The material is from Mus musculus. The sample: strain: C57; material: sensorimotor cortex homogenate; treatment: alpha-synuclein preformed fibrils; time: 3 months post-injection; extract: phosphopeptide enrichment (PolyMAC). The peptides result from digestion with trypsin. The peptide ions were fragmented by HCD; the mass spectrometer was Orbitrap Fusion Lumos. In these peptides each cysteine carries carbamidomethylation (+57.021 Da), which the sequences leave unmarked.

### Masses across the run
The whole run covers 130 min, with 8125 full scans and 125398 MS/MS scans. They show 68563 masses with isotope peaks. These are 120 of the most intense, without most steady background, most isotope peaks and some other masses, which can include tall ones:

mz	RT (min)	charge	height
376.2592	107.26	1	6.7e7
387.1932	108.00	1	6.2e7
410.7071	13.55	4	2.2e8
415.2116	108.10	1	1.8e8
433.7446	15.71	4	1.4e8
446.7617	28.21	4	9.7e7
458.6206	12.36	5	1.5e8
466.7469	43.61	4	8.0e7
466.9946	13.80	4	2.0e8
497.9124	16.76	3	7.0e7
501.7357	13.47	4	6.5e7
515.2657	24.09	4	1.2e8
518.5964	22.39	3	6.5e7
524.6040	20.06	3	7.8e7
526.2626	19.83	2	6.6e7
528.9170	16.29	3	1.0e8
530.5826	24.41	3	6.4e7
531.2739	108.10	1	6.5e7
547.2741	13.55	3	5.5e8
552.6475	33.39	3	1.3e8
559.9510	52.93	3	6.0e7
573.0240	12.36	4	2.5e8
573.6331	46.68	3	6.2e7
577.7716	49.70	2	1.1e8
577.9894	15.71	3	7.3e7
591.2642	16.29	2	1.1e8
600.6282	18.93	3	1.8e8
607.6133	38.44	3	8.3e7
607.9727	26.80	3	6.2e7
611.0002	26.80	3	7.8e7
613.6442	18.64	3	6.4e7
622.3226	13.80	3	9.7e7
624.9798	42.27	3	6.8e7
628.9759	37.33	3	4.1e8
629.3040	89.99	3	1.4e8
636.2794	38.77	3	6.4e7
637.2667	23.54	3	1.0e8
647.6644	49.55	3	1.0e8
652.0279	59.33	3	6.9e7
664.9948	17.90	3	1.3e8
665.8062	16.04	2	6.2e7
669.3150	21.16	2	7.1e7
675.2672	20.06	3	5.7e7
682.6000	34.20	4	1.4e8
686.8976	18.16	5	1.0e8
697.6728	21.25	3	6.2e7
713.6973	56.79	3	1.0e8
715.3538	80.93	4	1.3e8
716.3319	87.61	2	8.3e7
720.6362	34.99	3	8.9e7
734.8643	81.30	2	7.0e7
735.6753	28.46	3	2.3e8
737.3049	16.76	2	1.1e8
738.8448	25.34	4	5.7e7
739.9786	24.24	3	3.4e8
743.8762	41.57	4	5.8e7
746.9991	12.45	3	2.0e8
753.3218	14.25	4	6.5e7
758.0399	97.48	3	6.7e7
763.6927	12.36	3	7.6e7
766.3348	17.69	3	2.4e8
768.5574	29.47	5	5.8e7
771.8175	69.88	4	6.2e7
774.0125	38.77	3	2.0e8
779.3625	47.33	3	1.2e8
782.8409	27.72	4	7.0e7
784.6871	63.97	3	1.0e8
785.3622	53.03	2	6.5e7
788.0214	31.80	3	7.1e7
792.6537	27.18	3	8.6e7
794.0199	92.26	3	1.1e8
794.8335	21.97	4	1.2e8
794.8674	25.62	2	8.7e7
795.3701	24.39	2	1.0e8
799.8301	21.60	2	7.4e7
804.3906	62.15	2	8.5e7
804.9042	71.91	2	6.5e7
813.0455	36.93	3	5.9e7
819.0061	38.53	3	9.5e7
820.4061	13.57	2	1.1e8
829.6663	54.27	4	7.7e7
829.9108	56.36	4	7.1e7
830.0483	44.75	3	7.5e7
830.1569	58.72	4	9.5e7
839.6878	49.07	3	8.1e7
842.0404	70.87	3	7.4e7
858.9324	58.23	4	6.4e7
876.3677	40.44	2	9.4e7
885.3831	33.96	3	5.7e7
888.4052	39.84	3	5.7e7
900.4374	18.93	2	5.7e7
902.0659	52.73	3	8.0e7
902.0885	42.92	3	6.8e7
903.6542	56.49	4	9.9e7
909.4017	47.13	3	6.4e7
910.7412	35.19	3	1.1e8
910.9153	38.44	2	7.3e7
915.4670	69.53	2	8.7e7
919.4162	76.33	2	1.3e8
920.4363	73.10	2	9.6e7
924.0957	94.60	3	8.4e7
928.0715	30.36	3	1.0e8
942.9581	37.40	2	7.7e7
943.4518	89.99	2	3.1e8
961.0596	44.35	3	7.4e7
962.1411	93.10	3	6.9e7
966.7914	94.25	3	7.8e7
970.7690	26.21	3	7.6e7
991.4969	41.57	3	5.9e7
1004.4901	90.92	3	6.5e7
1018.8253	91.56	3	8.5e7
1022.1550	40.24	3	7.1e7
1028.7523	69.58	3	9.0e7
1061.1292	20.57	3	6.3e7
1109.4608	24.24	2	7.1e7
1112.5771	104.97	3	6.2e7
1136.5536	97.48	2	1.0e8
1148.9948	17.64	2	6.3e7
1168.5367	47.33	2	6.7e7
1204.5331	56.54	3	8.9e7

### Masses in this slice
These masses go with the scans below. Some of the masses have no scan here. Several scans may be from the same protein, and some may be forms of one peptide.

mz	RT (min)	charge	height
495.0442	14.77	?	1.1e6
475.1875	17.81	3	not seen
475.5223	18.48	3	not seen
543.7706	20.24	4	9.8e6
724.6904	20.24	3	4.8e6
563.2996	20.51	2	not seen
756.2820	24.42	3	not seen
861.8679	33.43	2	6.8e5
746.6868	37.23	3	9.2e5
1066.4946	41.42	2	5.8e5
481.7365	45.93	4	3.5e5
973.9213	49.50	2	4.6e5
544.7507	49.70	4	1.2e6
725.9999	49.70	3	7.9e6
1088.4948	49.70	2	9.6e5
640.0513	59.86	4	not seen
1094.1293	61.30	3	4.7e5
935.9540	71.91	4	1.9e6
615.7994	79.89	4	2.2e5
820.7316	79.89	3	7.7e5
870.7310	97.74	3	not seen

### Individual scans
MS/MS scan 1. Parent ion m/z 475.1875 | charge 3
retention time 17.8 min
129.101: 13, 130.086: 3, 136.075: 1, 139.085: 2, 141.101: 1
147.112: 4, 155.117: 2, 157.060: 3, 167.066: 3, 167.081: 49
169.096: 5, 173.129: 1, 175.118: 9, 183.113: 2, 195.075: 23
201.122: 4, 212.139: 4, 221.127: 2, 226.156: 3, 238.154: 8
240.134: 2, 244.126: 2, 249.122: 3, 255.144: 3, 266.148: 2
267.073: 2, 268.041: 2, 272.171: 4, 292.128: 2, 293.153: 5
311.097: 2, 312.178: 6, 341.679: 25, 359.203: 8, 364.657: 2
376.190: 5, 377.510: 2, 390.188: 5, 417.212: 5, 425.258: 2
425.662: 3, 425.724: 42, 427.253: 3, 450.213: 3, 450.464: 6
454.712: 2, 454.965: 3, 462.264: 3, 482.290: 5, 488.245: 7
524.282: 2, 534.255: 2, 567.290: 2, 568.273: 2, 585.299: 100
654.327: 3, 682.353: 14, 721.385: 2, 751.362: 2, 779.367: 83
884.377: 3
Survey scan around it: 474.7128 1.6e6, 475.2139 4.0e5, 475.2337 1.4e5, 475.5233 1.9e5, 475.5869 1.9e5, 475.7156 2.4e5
Call: S[Phospho]DGSLDDGDGIHR (55%) or SDGS[Phospho]LDDGDGIHR (35%)
The doubt is over which residue is modified.
Matched peaks, assuming the first: 175.118 (y1), 312.178 (y2), 425.258 (y3), 482.290 (y4), 654.327 (y6), 884.377 (y8)

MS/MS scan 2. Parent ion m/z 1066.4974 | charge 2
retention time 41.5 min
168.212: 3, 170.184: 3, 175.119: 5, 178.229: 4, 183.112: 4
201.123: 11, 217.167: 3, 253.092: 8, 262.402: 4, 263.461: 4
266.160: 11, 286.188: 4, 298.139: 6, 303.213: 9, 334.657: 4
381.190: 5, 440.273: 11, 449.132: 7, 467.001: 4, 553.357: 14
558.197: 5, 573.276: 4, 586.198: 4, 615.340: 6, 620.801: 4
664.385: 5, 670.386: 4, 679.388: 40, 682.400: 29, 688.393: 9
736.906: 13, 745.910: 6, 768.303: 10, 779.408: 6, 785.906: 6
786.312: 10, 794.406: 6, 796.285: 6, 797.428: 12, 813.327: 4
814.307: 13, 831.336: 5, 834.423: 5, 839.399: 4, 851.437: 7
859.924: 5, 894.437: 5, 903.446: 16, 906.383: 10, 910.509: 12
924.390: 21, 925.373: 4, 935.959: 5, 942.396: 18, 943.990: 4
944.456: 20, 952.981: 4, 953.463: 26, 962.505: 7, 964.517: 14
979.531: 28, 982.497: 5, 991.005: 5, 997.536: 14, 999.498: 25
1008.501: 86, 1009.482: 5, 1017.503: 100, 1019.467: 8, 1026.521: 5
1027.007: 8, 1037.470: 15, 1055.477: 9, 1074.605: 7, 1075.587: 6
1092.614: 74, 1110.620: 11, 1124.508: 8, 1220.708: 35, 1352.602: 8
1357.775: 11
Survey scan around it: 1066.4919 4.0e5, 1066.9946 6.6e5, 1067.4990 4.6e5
Call: EVSMDDHKLS[Phospho]LDELHRK (99%)
Matched peaks: 303.213 (y2), 440.273 (y3), 553.357 (y4), 682.400 (y5), 797.428 (y6), 910.509 (y7), 814.307 (b7), 942.396 (b8), 1055.477 (b9), 286.188 (y2-17), 664.385 (y5-18), 779.408 (y6-18), 979.531 (y8-98), 1092.614 (y9-98), 1220.708 (y10-98), 1357.775 (y11-98), 679.388 (y11-98^2), 736.906 (y12-98^2), 794.406 (y13-98^2), 859.924 (y14-98^2), 903.446 (y15-98^2), 952.981 (y16-98^2), 298.139 (b3-18), 796.285 (b7-18), 924.390 (b8-18), 925.373 (b8-17), 1037.470 (b9-18), 1124.508 (b10-98), 1352.602 (b12-98), 906.383 (b15-18^2), 944.456 (b16-98^2), 201.123 (a2), 786.312 (a7), 1017.503 (prec-98^2), 253.092 (int(DH)), 266.160 (int(HK)), 381.190 (int(DHK)), 449.132 (int(SMDD))

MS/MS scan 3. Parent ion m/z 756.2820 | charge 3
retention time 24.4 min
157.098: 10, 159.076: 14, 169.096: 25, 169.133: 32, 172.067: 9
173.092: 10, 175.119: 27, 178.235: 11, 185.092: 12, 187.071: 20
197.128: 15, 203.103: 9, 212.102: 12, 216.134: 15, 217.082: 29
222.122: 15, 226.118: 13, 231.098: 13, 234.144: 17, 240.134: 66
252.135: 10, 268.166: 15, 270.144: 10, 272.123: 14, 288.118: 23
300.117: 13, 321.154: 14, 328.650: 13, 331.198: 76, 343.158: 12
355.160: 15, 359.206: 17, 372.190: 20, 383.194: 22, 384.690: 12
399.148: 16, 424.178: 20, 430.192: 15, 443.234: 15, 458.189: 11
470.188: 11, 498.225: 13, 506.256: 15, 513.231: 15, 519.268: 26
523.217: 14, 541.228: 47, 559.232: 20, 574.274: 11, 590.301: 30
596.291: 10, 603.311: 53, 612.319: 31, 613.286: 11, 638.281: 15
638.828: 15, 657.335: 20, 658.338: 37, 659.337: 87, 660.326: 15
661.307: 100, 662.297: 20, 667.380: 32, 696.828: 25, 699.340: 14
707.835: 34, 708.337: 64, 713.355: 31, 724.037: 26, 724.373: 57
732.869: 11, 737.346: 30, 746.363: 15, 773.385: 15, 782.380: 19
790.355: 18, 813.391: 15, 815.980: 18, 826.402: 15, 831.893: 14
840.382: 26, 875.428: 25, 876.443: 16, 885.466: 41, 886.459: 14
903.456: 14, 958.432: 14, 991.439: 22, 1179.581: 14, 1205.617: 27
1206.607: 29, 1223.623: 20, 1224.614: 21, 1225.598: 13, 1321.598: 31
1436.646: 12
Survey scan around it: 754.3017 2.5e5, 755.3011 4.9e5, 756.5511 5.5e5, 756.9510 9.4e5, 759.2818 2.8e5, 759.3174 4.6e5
Call: unassigned

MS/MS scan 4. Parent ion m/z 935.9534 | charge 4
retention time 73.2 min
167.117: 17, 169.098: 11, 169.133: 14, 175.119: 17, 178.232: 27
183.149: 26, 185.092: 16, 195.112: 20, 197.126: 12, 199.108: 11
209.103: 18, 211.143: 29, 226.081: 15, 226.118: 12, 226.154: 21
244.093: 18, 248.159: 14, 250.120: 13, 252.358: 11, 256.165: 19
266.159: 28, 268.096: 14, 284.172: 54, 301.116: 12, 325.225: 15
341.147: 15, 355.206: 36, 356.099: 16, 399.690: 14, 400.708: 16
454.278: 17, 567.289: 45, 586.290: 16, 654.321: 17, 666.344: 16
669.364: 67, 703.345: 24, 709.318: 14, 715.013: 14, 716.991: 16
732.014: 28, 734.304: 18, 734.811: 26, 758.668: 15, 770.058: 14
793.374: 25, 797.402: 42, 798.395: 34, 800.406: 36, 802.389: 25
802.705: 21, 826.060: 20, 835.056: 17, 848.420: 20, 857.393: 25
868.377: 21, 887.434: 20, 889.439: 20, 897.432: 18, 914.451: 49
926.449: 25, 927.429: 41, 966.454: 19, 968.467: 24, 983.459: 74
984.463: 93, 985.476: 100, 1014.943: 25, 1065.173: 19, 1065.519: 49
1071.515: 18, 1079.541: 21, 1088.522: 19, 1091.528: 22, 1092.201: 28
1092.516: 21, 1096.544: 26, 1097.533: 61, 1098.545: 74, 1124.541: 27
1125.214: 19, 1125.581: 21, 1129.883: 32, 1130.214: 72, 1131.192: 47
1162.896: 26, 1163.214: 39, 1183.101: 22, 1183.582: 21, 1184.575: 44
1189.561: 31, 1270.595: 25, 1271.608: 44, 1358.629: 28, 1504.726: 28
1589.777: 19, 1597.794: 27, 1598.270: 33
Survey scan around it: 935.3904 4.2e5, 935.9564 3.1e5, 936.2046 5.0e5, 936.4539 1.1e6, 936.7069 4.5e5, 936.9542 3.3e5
Call: AAIPPPVYEEPDRPRS[Phospho]PTGPSNSFLANMGGTVAHK (50%) or AAIPPPVY[Phospho]EEPDRPRSPTGPSNSFLANMGGTVAHK (15%) or AAIPPPVYEEPDRPRSPTGPS[Phospho]NSFLANMGGTVAHK (10%) or AAIPPPVYEEPDRPRSPT[Phospho]GPSNSFLANMGGTVAHK (10%)
The doubt is over which residue is modified.
Matched peaks, assuming the first: 284.172 (y2), 355.206 (y3), 454.278 (y4), 669.364 (y7), 800.406 (y8), 400.708 (y8^2), 914.451 (y9), 985.476 (y10), 256.165 (b3), 266.159 (y2-18), 897.432 (y9-17), 968.467 (y10-17)

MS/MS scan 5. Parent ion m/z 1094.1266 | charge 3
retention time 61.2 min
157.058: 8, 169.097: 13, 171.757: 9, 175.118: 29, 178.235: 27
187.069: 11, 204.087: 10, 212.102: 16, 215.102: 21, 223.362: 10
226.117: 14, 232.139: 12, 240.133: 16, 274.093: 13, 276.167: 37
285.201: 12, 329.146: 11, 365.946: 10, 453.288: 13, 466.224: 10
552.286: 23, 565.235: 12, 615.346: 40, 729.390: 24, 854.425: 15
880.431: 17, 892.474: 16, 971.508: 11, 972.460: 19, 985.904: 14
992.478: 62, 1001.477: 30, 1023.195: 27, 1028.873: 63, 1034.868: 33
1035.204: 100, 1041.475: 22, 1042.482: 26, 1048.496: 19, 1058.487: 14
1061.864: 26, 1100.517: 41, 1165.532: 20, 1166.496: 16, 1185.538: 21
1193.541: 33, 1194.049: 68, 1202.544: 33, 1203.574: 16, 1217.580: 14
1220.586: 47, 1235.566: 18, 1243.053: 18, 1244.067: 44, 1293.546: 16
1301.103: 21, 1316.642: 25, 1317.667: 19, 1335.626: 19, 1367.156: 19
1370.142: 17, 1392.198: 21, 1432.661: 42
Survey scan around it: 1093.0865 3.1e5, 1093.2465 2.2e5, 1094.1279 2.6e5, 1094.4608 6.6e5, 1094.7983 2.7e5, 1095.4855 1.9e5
Call: VDNS[Phospho]SLTGESEPQTRS[Phospho]PDFTNENPLETR (50%) or VDNSS[Phospho]LTGESEPQTRS[Phospho]PDFTNENPLETR (40%)
The doubt is over which residue is modified.
Matched peaks, assuming the first: 175.118 (y1), 276.167 (y2), 615.346 (y5), 729.390 (y6), 972.460 (y8), 1220.586 (y10), 1335.626 (y11), 1432.661 (y12), 1041.475 (y17^2), 215.102 (b2), 329.146 (b3), 1203.574 (y10-17), 992.478 (y17-98^2), 1100.517 (y19-98^2), 1193.541 (y21-98^2), 1244.067 (y22-98^2), 1194.049 (y21-98^2 isotope)

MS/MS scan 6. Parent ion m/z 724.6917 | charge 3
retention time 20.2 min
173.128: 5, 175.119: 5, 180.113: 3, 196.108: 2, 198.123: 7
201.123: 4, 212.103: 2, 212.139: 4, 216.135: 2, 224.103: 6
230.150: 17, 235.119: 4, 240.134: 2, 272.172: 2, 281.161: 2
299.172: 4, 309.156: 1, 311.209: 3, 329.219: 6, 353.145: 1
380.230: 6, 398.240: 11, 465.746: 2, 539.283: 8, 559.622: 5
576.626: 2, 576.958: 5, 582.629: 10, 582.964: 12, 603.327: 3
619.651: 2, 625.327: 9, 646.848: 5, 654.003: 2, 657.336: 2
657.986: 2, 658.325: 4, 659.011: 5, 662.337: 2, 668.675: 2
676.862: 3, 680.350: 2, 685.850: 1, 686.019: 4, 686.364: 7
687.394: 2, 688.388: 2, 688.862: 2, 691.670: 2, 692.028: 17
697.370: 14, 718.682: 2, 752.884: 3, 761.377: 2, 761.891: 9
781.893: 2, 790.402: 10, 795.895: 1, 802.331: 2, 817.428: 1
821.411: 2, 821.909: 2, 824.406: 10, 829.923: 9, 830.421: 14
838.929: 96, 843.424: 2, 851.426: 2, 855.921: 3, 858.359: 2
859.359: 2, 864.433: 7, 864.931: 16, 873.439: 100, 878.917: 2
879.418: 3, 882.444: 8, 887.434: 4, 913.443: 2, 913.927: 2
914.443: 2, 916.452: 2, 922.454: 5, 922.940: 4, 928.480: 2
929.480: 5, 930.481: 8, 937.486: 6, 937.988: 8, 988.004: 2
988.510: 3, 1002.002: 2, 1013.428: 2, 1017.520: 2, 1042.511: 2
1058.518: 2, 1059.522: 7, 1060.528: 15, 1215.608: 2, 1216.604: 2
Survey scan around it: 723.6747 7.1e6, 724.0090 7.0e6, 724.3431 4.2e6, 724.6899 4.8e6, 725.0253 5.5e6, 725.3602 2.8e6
Call: VTKS[Phospho]PGETSKPRPFAGGGYR (99%)
Matched peaks: 175.119 (y1), 824.406 (y8), 539.283 (y10^2), 603.327 (y11^2), 646.848 (y12^2), 697.370 (y13^2), 761.891 (y14^2), 790.402 (y15^2), 838.929 (y16^2), 657.986 (y18^3), 691.670 (y19^3), 201.123 (b2), 329.219 (b3), 1060.528 (y10-17), 688.862 (y13-17^2), 752.884 (y14-18^2), 781.893 (y15-17^2), 829.923 (y16-18^2), 830.421 (y16-17^2), 873.439 (y17-98^2), 937.486 (y18-98^2), 988.004 (y19-98^2), 311.209 (b3-18), 398.240 (b4-98), 173.128 (a2), 692.028 (prec-98^3), 718.682 (prec-18^3), 198.123 (int(SK-18)), 212.139 (int(TK-18)), 216.135 (int(SK)), 230.150 (int(TK)), 658.325 (y18^3 isotope), 937.988 (y18-98^2 isotope), 988.510 (y19-98^2 isotope)

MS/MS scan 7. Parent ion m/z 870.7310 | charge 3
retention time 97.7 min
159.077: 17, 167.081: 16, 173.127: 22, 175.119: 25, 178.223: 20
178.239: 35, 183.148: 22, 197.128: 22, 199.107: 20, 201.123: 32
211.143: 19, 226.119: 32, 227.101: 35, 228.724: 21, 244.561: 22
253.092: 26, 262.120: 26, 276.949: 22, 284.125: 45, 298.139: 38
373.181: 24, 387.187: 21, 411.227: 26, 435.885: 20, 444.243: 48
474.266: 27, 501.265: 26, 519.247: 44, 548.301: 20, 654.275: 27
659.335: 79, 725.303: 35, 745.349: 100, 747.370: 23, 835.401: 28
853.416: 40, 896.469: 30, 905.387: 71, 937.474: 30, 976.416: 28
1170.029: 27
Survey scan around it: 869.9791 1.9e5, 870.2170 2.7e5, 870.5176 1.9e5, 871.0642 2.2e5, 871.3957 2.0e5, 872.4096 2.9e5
Call: EQS[Phospho]PLLHLDLFNFACPEAEGSR (60%)
Matched peaks: 175.119 (y1), 519.247 (y5), 745.349 (y7), 373.181 (y7^2), 905.387 (y8), 976.416 (y9), 853.416 (b14^2), 298.139 (int(PEA))

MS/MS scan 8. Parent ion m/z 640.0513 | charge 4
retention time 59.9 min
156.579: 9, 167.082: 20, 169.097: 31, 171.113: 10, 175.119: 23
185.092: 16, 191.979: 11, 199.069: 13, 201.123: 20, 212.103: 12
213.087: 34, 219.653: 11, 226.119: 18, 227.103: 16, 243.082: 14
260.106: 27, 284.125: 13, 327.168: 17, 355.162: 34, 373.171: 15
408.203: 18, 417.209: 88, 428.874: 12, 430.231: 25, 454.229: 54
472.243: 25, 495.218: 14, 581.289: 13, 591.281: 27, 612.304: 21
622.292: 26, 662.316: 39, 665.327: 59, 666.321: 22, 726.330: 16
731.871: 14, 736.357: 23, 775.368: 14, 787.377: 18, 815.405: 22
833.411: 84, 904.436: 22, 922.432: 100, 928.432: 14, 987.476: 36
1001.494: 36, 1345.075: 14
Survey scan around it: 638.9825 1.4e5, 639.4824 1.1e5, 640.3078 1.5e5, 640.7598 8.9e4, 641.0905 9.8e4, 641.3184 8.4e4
Call: AAETVPDLPS[Phospho]PPTEAPAPASNTSTR (80%) or AAETVPDLPSPPT[Phospho]EAPAPASNTSTR (5%)
The doubt is over which residue is modified.
Matched peaks, assuming the first: 175.119 (y1), 665.327 (y6), 736.357 (y7), 833.411 (y8), 417.209 (y8^2), 904.436 (y9), 1001.494 (y10), 622.292 (y24^4), 373.171 (b4), 472.243 (b5), 815.405 (y8-18), 408.203 (y8-18^2), 928.432 (y18-18^2), 355.162 (b4-18), 454.229 (b5-18), 666.321 (b7-18), 169.097 (int(AP)), 185.092 (int(PD-28)), 201.123 (int(TV)), 213.087 (int(PD)), 327.168 (int(APAS))

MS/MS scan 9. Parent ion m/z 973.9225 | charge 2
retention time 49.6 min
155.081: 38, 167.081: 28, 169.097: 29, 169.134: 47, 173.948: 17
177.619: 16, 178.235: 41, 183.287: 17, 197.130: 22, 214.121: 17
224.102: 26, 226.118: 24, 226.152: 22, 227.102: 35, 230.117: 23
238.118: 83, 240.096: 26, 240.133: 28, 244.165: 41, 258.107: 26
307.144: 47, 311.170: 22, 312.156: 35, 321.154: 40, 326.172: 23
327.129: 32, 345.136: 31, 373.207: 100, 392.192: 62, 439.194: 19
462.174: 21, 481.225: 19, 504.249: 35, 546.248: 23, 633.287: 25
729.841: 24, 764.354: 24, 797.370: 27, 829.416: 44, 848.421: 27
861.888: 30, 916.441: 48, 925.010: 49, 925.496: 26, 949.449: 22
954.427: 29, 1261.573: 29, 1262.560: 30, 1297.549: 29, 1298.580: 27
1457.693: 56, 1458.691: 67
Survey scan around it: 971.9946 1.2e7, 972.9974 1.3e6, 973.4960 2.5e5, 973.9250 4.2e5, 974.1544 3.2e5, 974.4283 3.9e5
Call: GPS[Phospho]PAPVDTESPVEMPEK (98%)
Matched peaks: 373.207 (y3), 504.249 (y4), 633.287 (y5), 829.416 (y7), 916.441 (y8), 1261.573 (y11), 1457.693 (y13), 155.081 (b2), 224.102 (b3-98), 321.154 (b4-98), 392.192 (b5-98), 312.156 (int(PVD)), 326.172 (int(PVE)), 1458.691 (y13 isotope)

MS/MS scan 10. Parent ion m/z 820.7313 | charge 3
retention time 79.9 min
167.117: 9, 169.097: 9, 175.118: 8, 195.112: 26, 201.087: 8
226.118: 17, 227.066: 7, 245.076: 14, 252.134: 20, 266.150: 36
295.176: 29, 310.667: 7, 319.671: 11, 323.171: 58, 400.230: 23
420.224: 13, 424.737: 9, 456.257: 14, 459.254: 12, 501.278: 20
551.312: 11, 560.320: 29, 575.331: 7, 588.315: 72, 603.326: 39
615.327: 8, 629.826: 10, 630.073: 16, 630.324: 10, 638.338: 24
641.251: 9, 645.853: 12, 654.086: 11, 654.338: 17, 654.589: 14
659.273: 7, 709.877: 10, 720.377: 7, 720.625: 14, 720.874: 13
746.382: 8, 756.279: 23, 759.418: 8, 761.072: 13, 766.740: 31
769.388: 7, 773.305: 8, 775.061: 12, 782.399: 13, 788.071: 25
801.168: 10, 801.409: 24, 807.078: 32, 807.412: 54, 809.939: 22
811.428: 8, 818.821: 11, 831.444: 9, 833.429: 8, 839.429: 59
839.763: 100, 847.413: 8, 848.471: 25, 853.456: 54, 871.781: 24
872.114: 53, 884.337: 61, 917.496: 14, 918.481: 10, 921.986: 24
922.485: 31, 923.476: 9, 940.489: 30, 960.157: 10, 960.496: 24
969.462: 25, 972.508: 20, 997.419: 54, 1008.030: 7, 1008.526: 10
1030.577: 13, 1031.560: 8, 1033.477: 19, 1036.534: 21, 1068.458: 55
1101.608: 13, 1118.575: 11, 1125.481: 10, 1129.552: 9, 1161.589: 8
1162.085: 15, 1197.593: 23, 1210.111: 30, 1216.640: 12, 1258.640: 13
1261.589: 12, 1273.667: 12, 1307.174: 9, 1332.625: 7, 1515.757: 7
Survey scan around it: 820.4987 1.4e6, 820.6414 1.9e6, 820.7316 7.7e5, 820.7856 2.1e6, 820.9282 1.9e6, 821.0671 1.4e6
Call: RGIEFPM[Oxidation]ADLDALS[Phospho]PIHTPQR (99%)
Matched peaks: 175.118 (y1), 400.230 (y3), 501.278 (y4), 638.338 (y5), 319.671 (y5^2), 848.471 (y7), 424.737 (y7^2), 456.257 (b4), 603.326 (b5), 847.413 (b7), 1033.477 (b9), 1261.589 (b11), 1332.625 (b12), 310.667 (y5-18^2), 831.444 (y7-17), 917.496 (y8-98), 459.254 (y8-98^2), 1030.577 (y9-98), 1101.608 (y10-98), 551.312 (y10-98^2), 1216.640 (y11-98), 1197.593 (b11-64), 575.331 (a5), 788.071 (prec-98^3)

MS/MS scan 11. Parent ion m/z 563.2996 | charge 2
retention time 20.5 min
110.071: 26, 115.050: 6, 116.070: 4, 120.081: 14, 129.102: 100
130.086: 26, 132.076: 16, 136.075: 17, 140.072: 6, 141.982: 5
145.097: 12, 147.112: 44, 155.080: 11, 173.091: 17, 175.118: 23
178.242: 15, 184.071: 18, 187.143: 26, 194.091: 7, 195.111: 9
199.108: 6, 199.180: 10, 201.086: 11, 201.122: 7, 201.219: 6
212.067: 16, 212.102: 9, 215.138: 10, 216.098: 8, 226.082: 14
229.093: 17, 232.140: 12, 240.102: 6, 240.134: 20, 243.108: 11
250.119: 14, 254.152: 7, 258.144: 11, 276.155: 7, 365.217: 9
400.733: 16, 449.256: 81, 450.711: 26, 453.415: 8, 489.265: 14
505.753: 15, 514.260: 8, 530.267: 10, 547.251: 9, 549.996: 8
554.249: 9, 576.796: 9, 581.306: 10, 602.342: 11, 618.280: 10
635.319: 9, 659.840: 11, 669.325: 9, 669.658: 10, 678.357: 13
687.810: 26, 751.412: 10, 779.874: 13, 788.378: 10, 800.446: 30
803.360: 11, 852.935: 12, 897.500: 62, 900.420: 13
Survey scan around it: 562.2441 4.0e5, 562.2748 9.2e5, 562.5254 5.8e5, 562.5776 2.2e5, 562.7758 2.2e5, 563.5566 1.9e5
Call: NNPPTIVQDK (80%)
Matched peaks: 147.112 (y1), 489.265 (y4), 602.342 (y5), 800.446 (y7), 400.733 (y7^2), 897.500 (y8), 449.256 (y8^2), 229.093 (b2), 129.102 (y1-18), 130.086 (y1-17), 212.067 (b2-17)

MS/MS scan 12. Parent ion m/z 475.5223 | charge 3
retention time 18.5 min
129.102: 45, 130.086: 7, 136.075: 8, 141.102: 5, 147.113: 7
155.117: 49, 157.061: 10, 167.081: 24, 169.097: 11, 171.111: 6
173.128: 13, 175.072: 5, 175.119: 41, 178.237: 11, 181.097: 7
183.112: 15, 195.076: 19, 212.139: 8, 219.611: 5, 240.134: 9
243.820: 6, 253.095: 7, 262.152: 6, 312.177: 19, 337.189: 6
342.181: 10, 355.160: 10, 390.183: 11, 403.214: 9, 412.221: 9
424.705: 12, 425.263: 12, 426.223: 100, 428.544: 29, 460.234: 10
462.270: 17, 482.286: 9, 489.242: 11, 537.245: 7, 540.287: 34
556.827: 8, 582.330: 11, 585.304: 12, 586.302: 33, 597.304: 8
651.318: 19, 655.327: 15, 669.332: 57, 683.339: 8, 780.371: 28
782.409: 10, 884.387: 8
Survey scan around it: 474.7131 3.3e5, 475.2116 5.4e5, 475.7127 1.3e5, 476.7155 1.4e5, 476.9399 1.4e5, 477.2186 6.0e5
Call: SDGS[Phospho]LDDGDGIHR with an M+1 precursor (45%) or S[Phospho]DGSLDDGDGIHR with an M+1 precursor (40%)
The doubt is over which residue is modified.
Matched peaks, assuming the first: 175.119 (y1), 312.177 (y2), 425.263 (y3), 482.286 (y4), 597.304 (y5), 884.387 (y8), 175.072 (a2)

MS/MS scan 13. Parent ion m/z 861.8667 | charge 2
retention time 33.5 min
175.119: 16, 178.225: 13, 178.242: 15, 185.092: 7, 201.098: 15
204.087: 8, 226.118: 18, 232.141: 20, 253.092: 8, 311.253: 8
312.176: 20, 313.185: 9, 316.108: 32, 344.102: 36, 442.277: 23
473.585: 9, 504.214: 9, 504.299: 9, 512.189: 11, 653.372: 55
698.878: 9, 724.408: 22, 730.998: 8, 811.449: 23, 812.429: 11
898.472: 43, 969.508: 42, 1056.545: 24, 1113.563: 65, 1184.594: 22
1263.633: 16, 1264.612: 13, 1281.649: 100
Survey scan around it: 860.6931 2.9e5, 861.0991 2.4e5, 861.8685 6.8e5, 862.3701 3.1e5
Call: NS[Phospho]CPAGSASSAPNPLGR (99%)
Matched peaks: 175.119 (y1), 232.141 (y2), 442.277 (y4), 653.372 (y6), 724.408 (y7), 811.449 (y8), 898.472 (y9), 969.508 (y10), 1056.545 (y11), 1113.563 (y12), 1184.594 (y13), 1281.649 (y14), 1263.633 (y14-18), 1264.612 (y14-17), 344.102 (b3-98), 512.189 (b5-98), 226.118 (int(PAG))

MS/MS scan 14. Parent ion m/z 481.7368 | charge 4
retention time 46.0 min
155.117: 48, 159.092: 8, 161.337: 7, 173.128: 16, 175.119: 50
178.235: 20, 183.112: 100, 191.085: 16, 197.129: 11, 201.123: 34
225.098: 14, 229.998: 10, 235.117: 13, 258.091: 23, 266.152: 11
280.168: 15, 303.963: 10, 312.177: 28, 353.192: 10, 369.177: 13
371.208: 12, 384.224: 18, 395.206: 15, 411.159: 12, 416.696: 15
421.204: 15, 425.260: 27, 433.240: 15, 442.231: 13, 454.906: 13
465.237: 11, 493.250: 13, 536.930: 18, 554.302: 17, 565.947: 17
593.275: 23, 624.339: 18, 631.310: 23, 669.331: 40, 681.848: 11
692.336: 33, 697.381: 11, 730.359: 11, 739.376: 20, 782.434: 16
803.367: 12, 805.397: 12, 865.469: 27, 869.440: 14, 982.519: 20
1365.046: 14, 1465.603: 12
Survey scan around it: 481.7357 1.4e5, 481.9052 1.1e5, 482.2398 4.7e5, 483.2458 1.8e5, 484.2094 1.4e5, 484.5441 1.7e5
Call: EVSMDDHKLSLDELHR (99%)
Matched peaks: 175.119 (y1), 312.177 (y2), 425.260 (y3), 554.302 (y4), 669.331 (y5), 869.440 (y7), 982.519 (y8), 624.339 (y10^2), 681.848 (y11^2), 454.906 (y11^3), 739.376 (y12^2), 493.250 (y12^3), 536.930 (y13^3), 565.947 (y14^3), 730.359 (y12-18^2), 201.123 (a2)

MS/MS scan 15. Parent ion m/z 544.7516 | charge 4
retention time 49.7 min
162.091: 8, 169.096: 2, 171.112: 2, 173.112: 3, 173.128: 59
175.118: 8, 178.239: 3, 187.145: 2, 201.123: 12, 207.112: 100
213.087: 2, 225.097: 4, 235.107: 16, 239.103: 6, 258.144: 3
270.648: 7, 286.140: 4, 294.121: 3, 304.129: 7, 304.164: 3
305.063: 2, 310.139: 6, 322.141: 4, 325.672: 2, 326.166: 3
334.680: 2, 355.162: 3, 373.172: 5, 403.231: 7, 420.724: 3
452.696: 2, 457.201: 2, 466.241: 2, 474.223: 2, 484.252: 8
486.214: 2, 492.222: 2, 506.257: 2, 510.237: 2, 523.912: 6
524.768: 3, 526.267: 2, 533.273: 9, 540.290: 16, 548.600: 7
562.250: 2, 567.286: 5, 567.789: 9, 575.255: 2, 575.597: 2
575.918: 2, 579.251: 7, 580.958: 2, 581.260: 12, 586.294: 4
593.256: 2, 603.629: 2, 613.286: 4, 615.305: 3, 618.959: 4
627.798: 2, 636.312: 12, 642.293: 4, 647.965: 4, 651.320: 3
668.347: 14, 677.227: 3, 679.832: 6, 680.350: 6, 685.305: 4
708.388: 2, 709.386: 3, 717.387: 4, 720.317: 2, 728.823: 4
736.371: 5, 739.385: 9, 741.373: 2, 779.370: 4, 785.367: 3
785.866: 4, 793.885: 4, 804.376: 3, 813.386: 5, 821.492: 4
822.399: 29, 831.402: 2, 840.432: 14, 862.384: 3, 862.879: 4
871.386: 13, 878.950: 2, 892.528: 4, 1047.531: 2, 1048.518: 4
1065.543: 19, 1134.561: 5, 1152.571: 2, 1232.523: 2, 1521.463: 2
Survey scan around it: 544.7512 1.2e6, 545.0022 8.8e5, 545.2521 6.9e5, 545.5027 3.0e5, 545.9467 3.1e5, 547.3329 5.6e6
Call: SFSLGDLSHS[Phospho]PQTAQHVER (99%)
Matched peaks: 175.118 (y1), 304.164 (y2), 403.231 (y3), 540.290 (y4), 270.648 (y4^2), 668.347 (y5), 334.680 (y5^2), 739.385 (y6), 840.432 (y7), 420.724 (y7^2), 1065.543 (y9), 533.273 (y9^2), 1232.523 (y10), 685.305 (y11^2), 457.201 (y11^3), 728.823 (y12^2), 486.214 (y12^3), 785.367 (y13^2), 523.912 (y13^3), 562.250 (y14^3), 871.386 (y15^2), 581.260 (y15^3), 618.959 (y16^3), 647.965 (y17^3), 235.107 (b2), 322.141 (b3), 651.320 (y5-17), 325.672 (y5-18^2), 326.166 (y5-17^2), 1047.531 (y9-18), 1048.518 (y9-17), 524.768 (y9-17^2), 1134.561 (y10-98), 567.789 (y10-98^2), 636.312 (y11-98^2), 679.832 (y12-98^2), 720.317 (y12-17^2), 736.371 (y13-98^2), 793.885 (y14-98^2), 822.399 (y15-98^2), 862.384 (y15-18^2), 862.879 (y15-17^2), 878.950 (y16-98^2), 304.129 (b3-18), 207.112 (a2), 171.112 (int(LG)), 173.128 (int(SL-28)), 201.123 (int(SL)), 225.097 (int(SH)), 258.144 (int(SLG)), 286.140 (int(LGD)), 305.063 (int(HS[Phospho])), 373.172 (int(SLGD)), 785.866 (y13^2 isotope)

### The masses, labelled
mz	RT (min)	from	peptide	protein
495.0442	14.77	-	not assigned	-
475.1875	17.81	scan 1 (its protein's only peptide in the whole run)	S[Phospho]DGSLDDGDGIHR (site uncertain)	Serinc1 (rests on one peptide)
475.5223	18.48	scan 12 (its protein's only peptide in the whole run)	SDGS[Phospho]LDDGDGIHR with an M+1 precursor (site uncertain)	Serinc1 (rests on one peptide)
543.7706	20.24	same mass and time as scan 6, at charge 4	VTKS[Phospho]PGETSKPRPFAGGGYR	Nsfl1c
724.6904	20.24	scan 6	VTKS[Phospho]PGETSKPRPFAGGGYR	Nsfl1c
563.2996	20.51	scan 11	NNPPTIVQDK (uncertain)	Tom1l2, if the peptide is right
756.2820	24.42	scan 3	not assigned	-
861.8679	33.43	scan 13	NS[Phospho]CPAGSASSAPNPLGR	Ccdc177
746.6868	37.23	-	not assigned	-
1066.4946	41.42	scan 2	EVSMDDHKLS[Phospho]LDELHRK	Atp1a1
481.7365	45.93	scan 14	EVSMDDHKLSLDELHR	Atp1a1
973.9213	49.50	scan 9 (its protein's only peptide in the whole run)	GPS[Phospho]PAPVDTESPVEMPEK	Telo2 (rests on one peptide)
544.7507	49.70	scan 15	SFSLGDLSHS[Phospho]PQTAQHVER	Ccdc177
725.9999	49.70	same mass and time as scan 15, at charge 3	SFSLGDLSHS[Phospho]PQTAQHVER	Ccdc177
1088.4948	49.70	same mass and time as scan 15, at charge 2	SFSLGDLSHS[Phospho]PQTAQHVER	Ccdc177
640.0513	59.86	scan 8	AAETVPDLPS[Phospho]PPTEAPAPASNTSTR (site uncertain)	Tom1l2
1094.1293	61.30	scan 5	VDNS[Phospho]SLTGESEPQTRS[Phospho]PDFTNENPLETR (site uncertain)	Atp1a1
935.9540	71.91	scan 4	AAIPPPVYEEPDRPRS[Phospho]PTGPSNSFLANMGGTVAHK (only a guess)	Rbm17, if the peptide is right
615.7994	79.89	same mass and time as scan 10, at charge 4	RGIEFPM[Oxidation]ADLDALS[Phospho]PIHTPQR	Tom1l2
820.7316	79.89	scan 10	RGIEFPM[Oxidation]ADLDALS[Phospho]PIHTPQR	Tom1l2
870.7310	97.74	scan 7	EQS[Phospho]PLLHLDLFNFACPEAEGSR (uncertain)	Ccdc177, if the peptide is right

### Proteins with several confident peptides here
- Scans 2, 5 and 14: 3 peptides of Sodium/potassium-transporting ATPase subunit alpha-1 (Atp1a1, Q8VDN2). These scans cover residues 38-54 and 213-240 of its 1023 residues.
- Scans 8 and 10: 2 peptides of TOM1-like protein 2 (Tom1l2, Q5SRX1). These scans cover residues 147-167 and 470-494 of its 507 residues. Scan 11 may belong here too.
- Scans 13 and 15: 2 peptides of Coiled-coil domain-containing protein 177 (Ccdc177, Q3UHB8). These scans cover residues 272-288 and 301-319 of its 706 residues. Scan 7 may belong here too.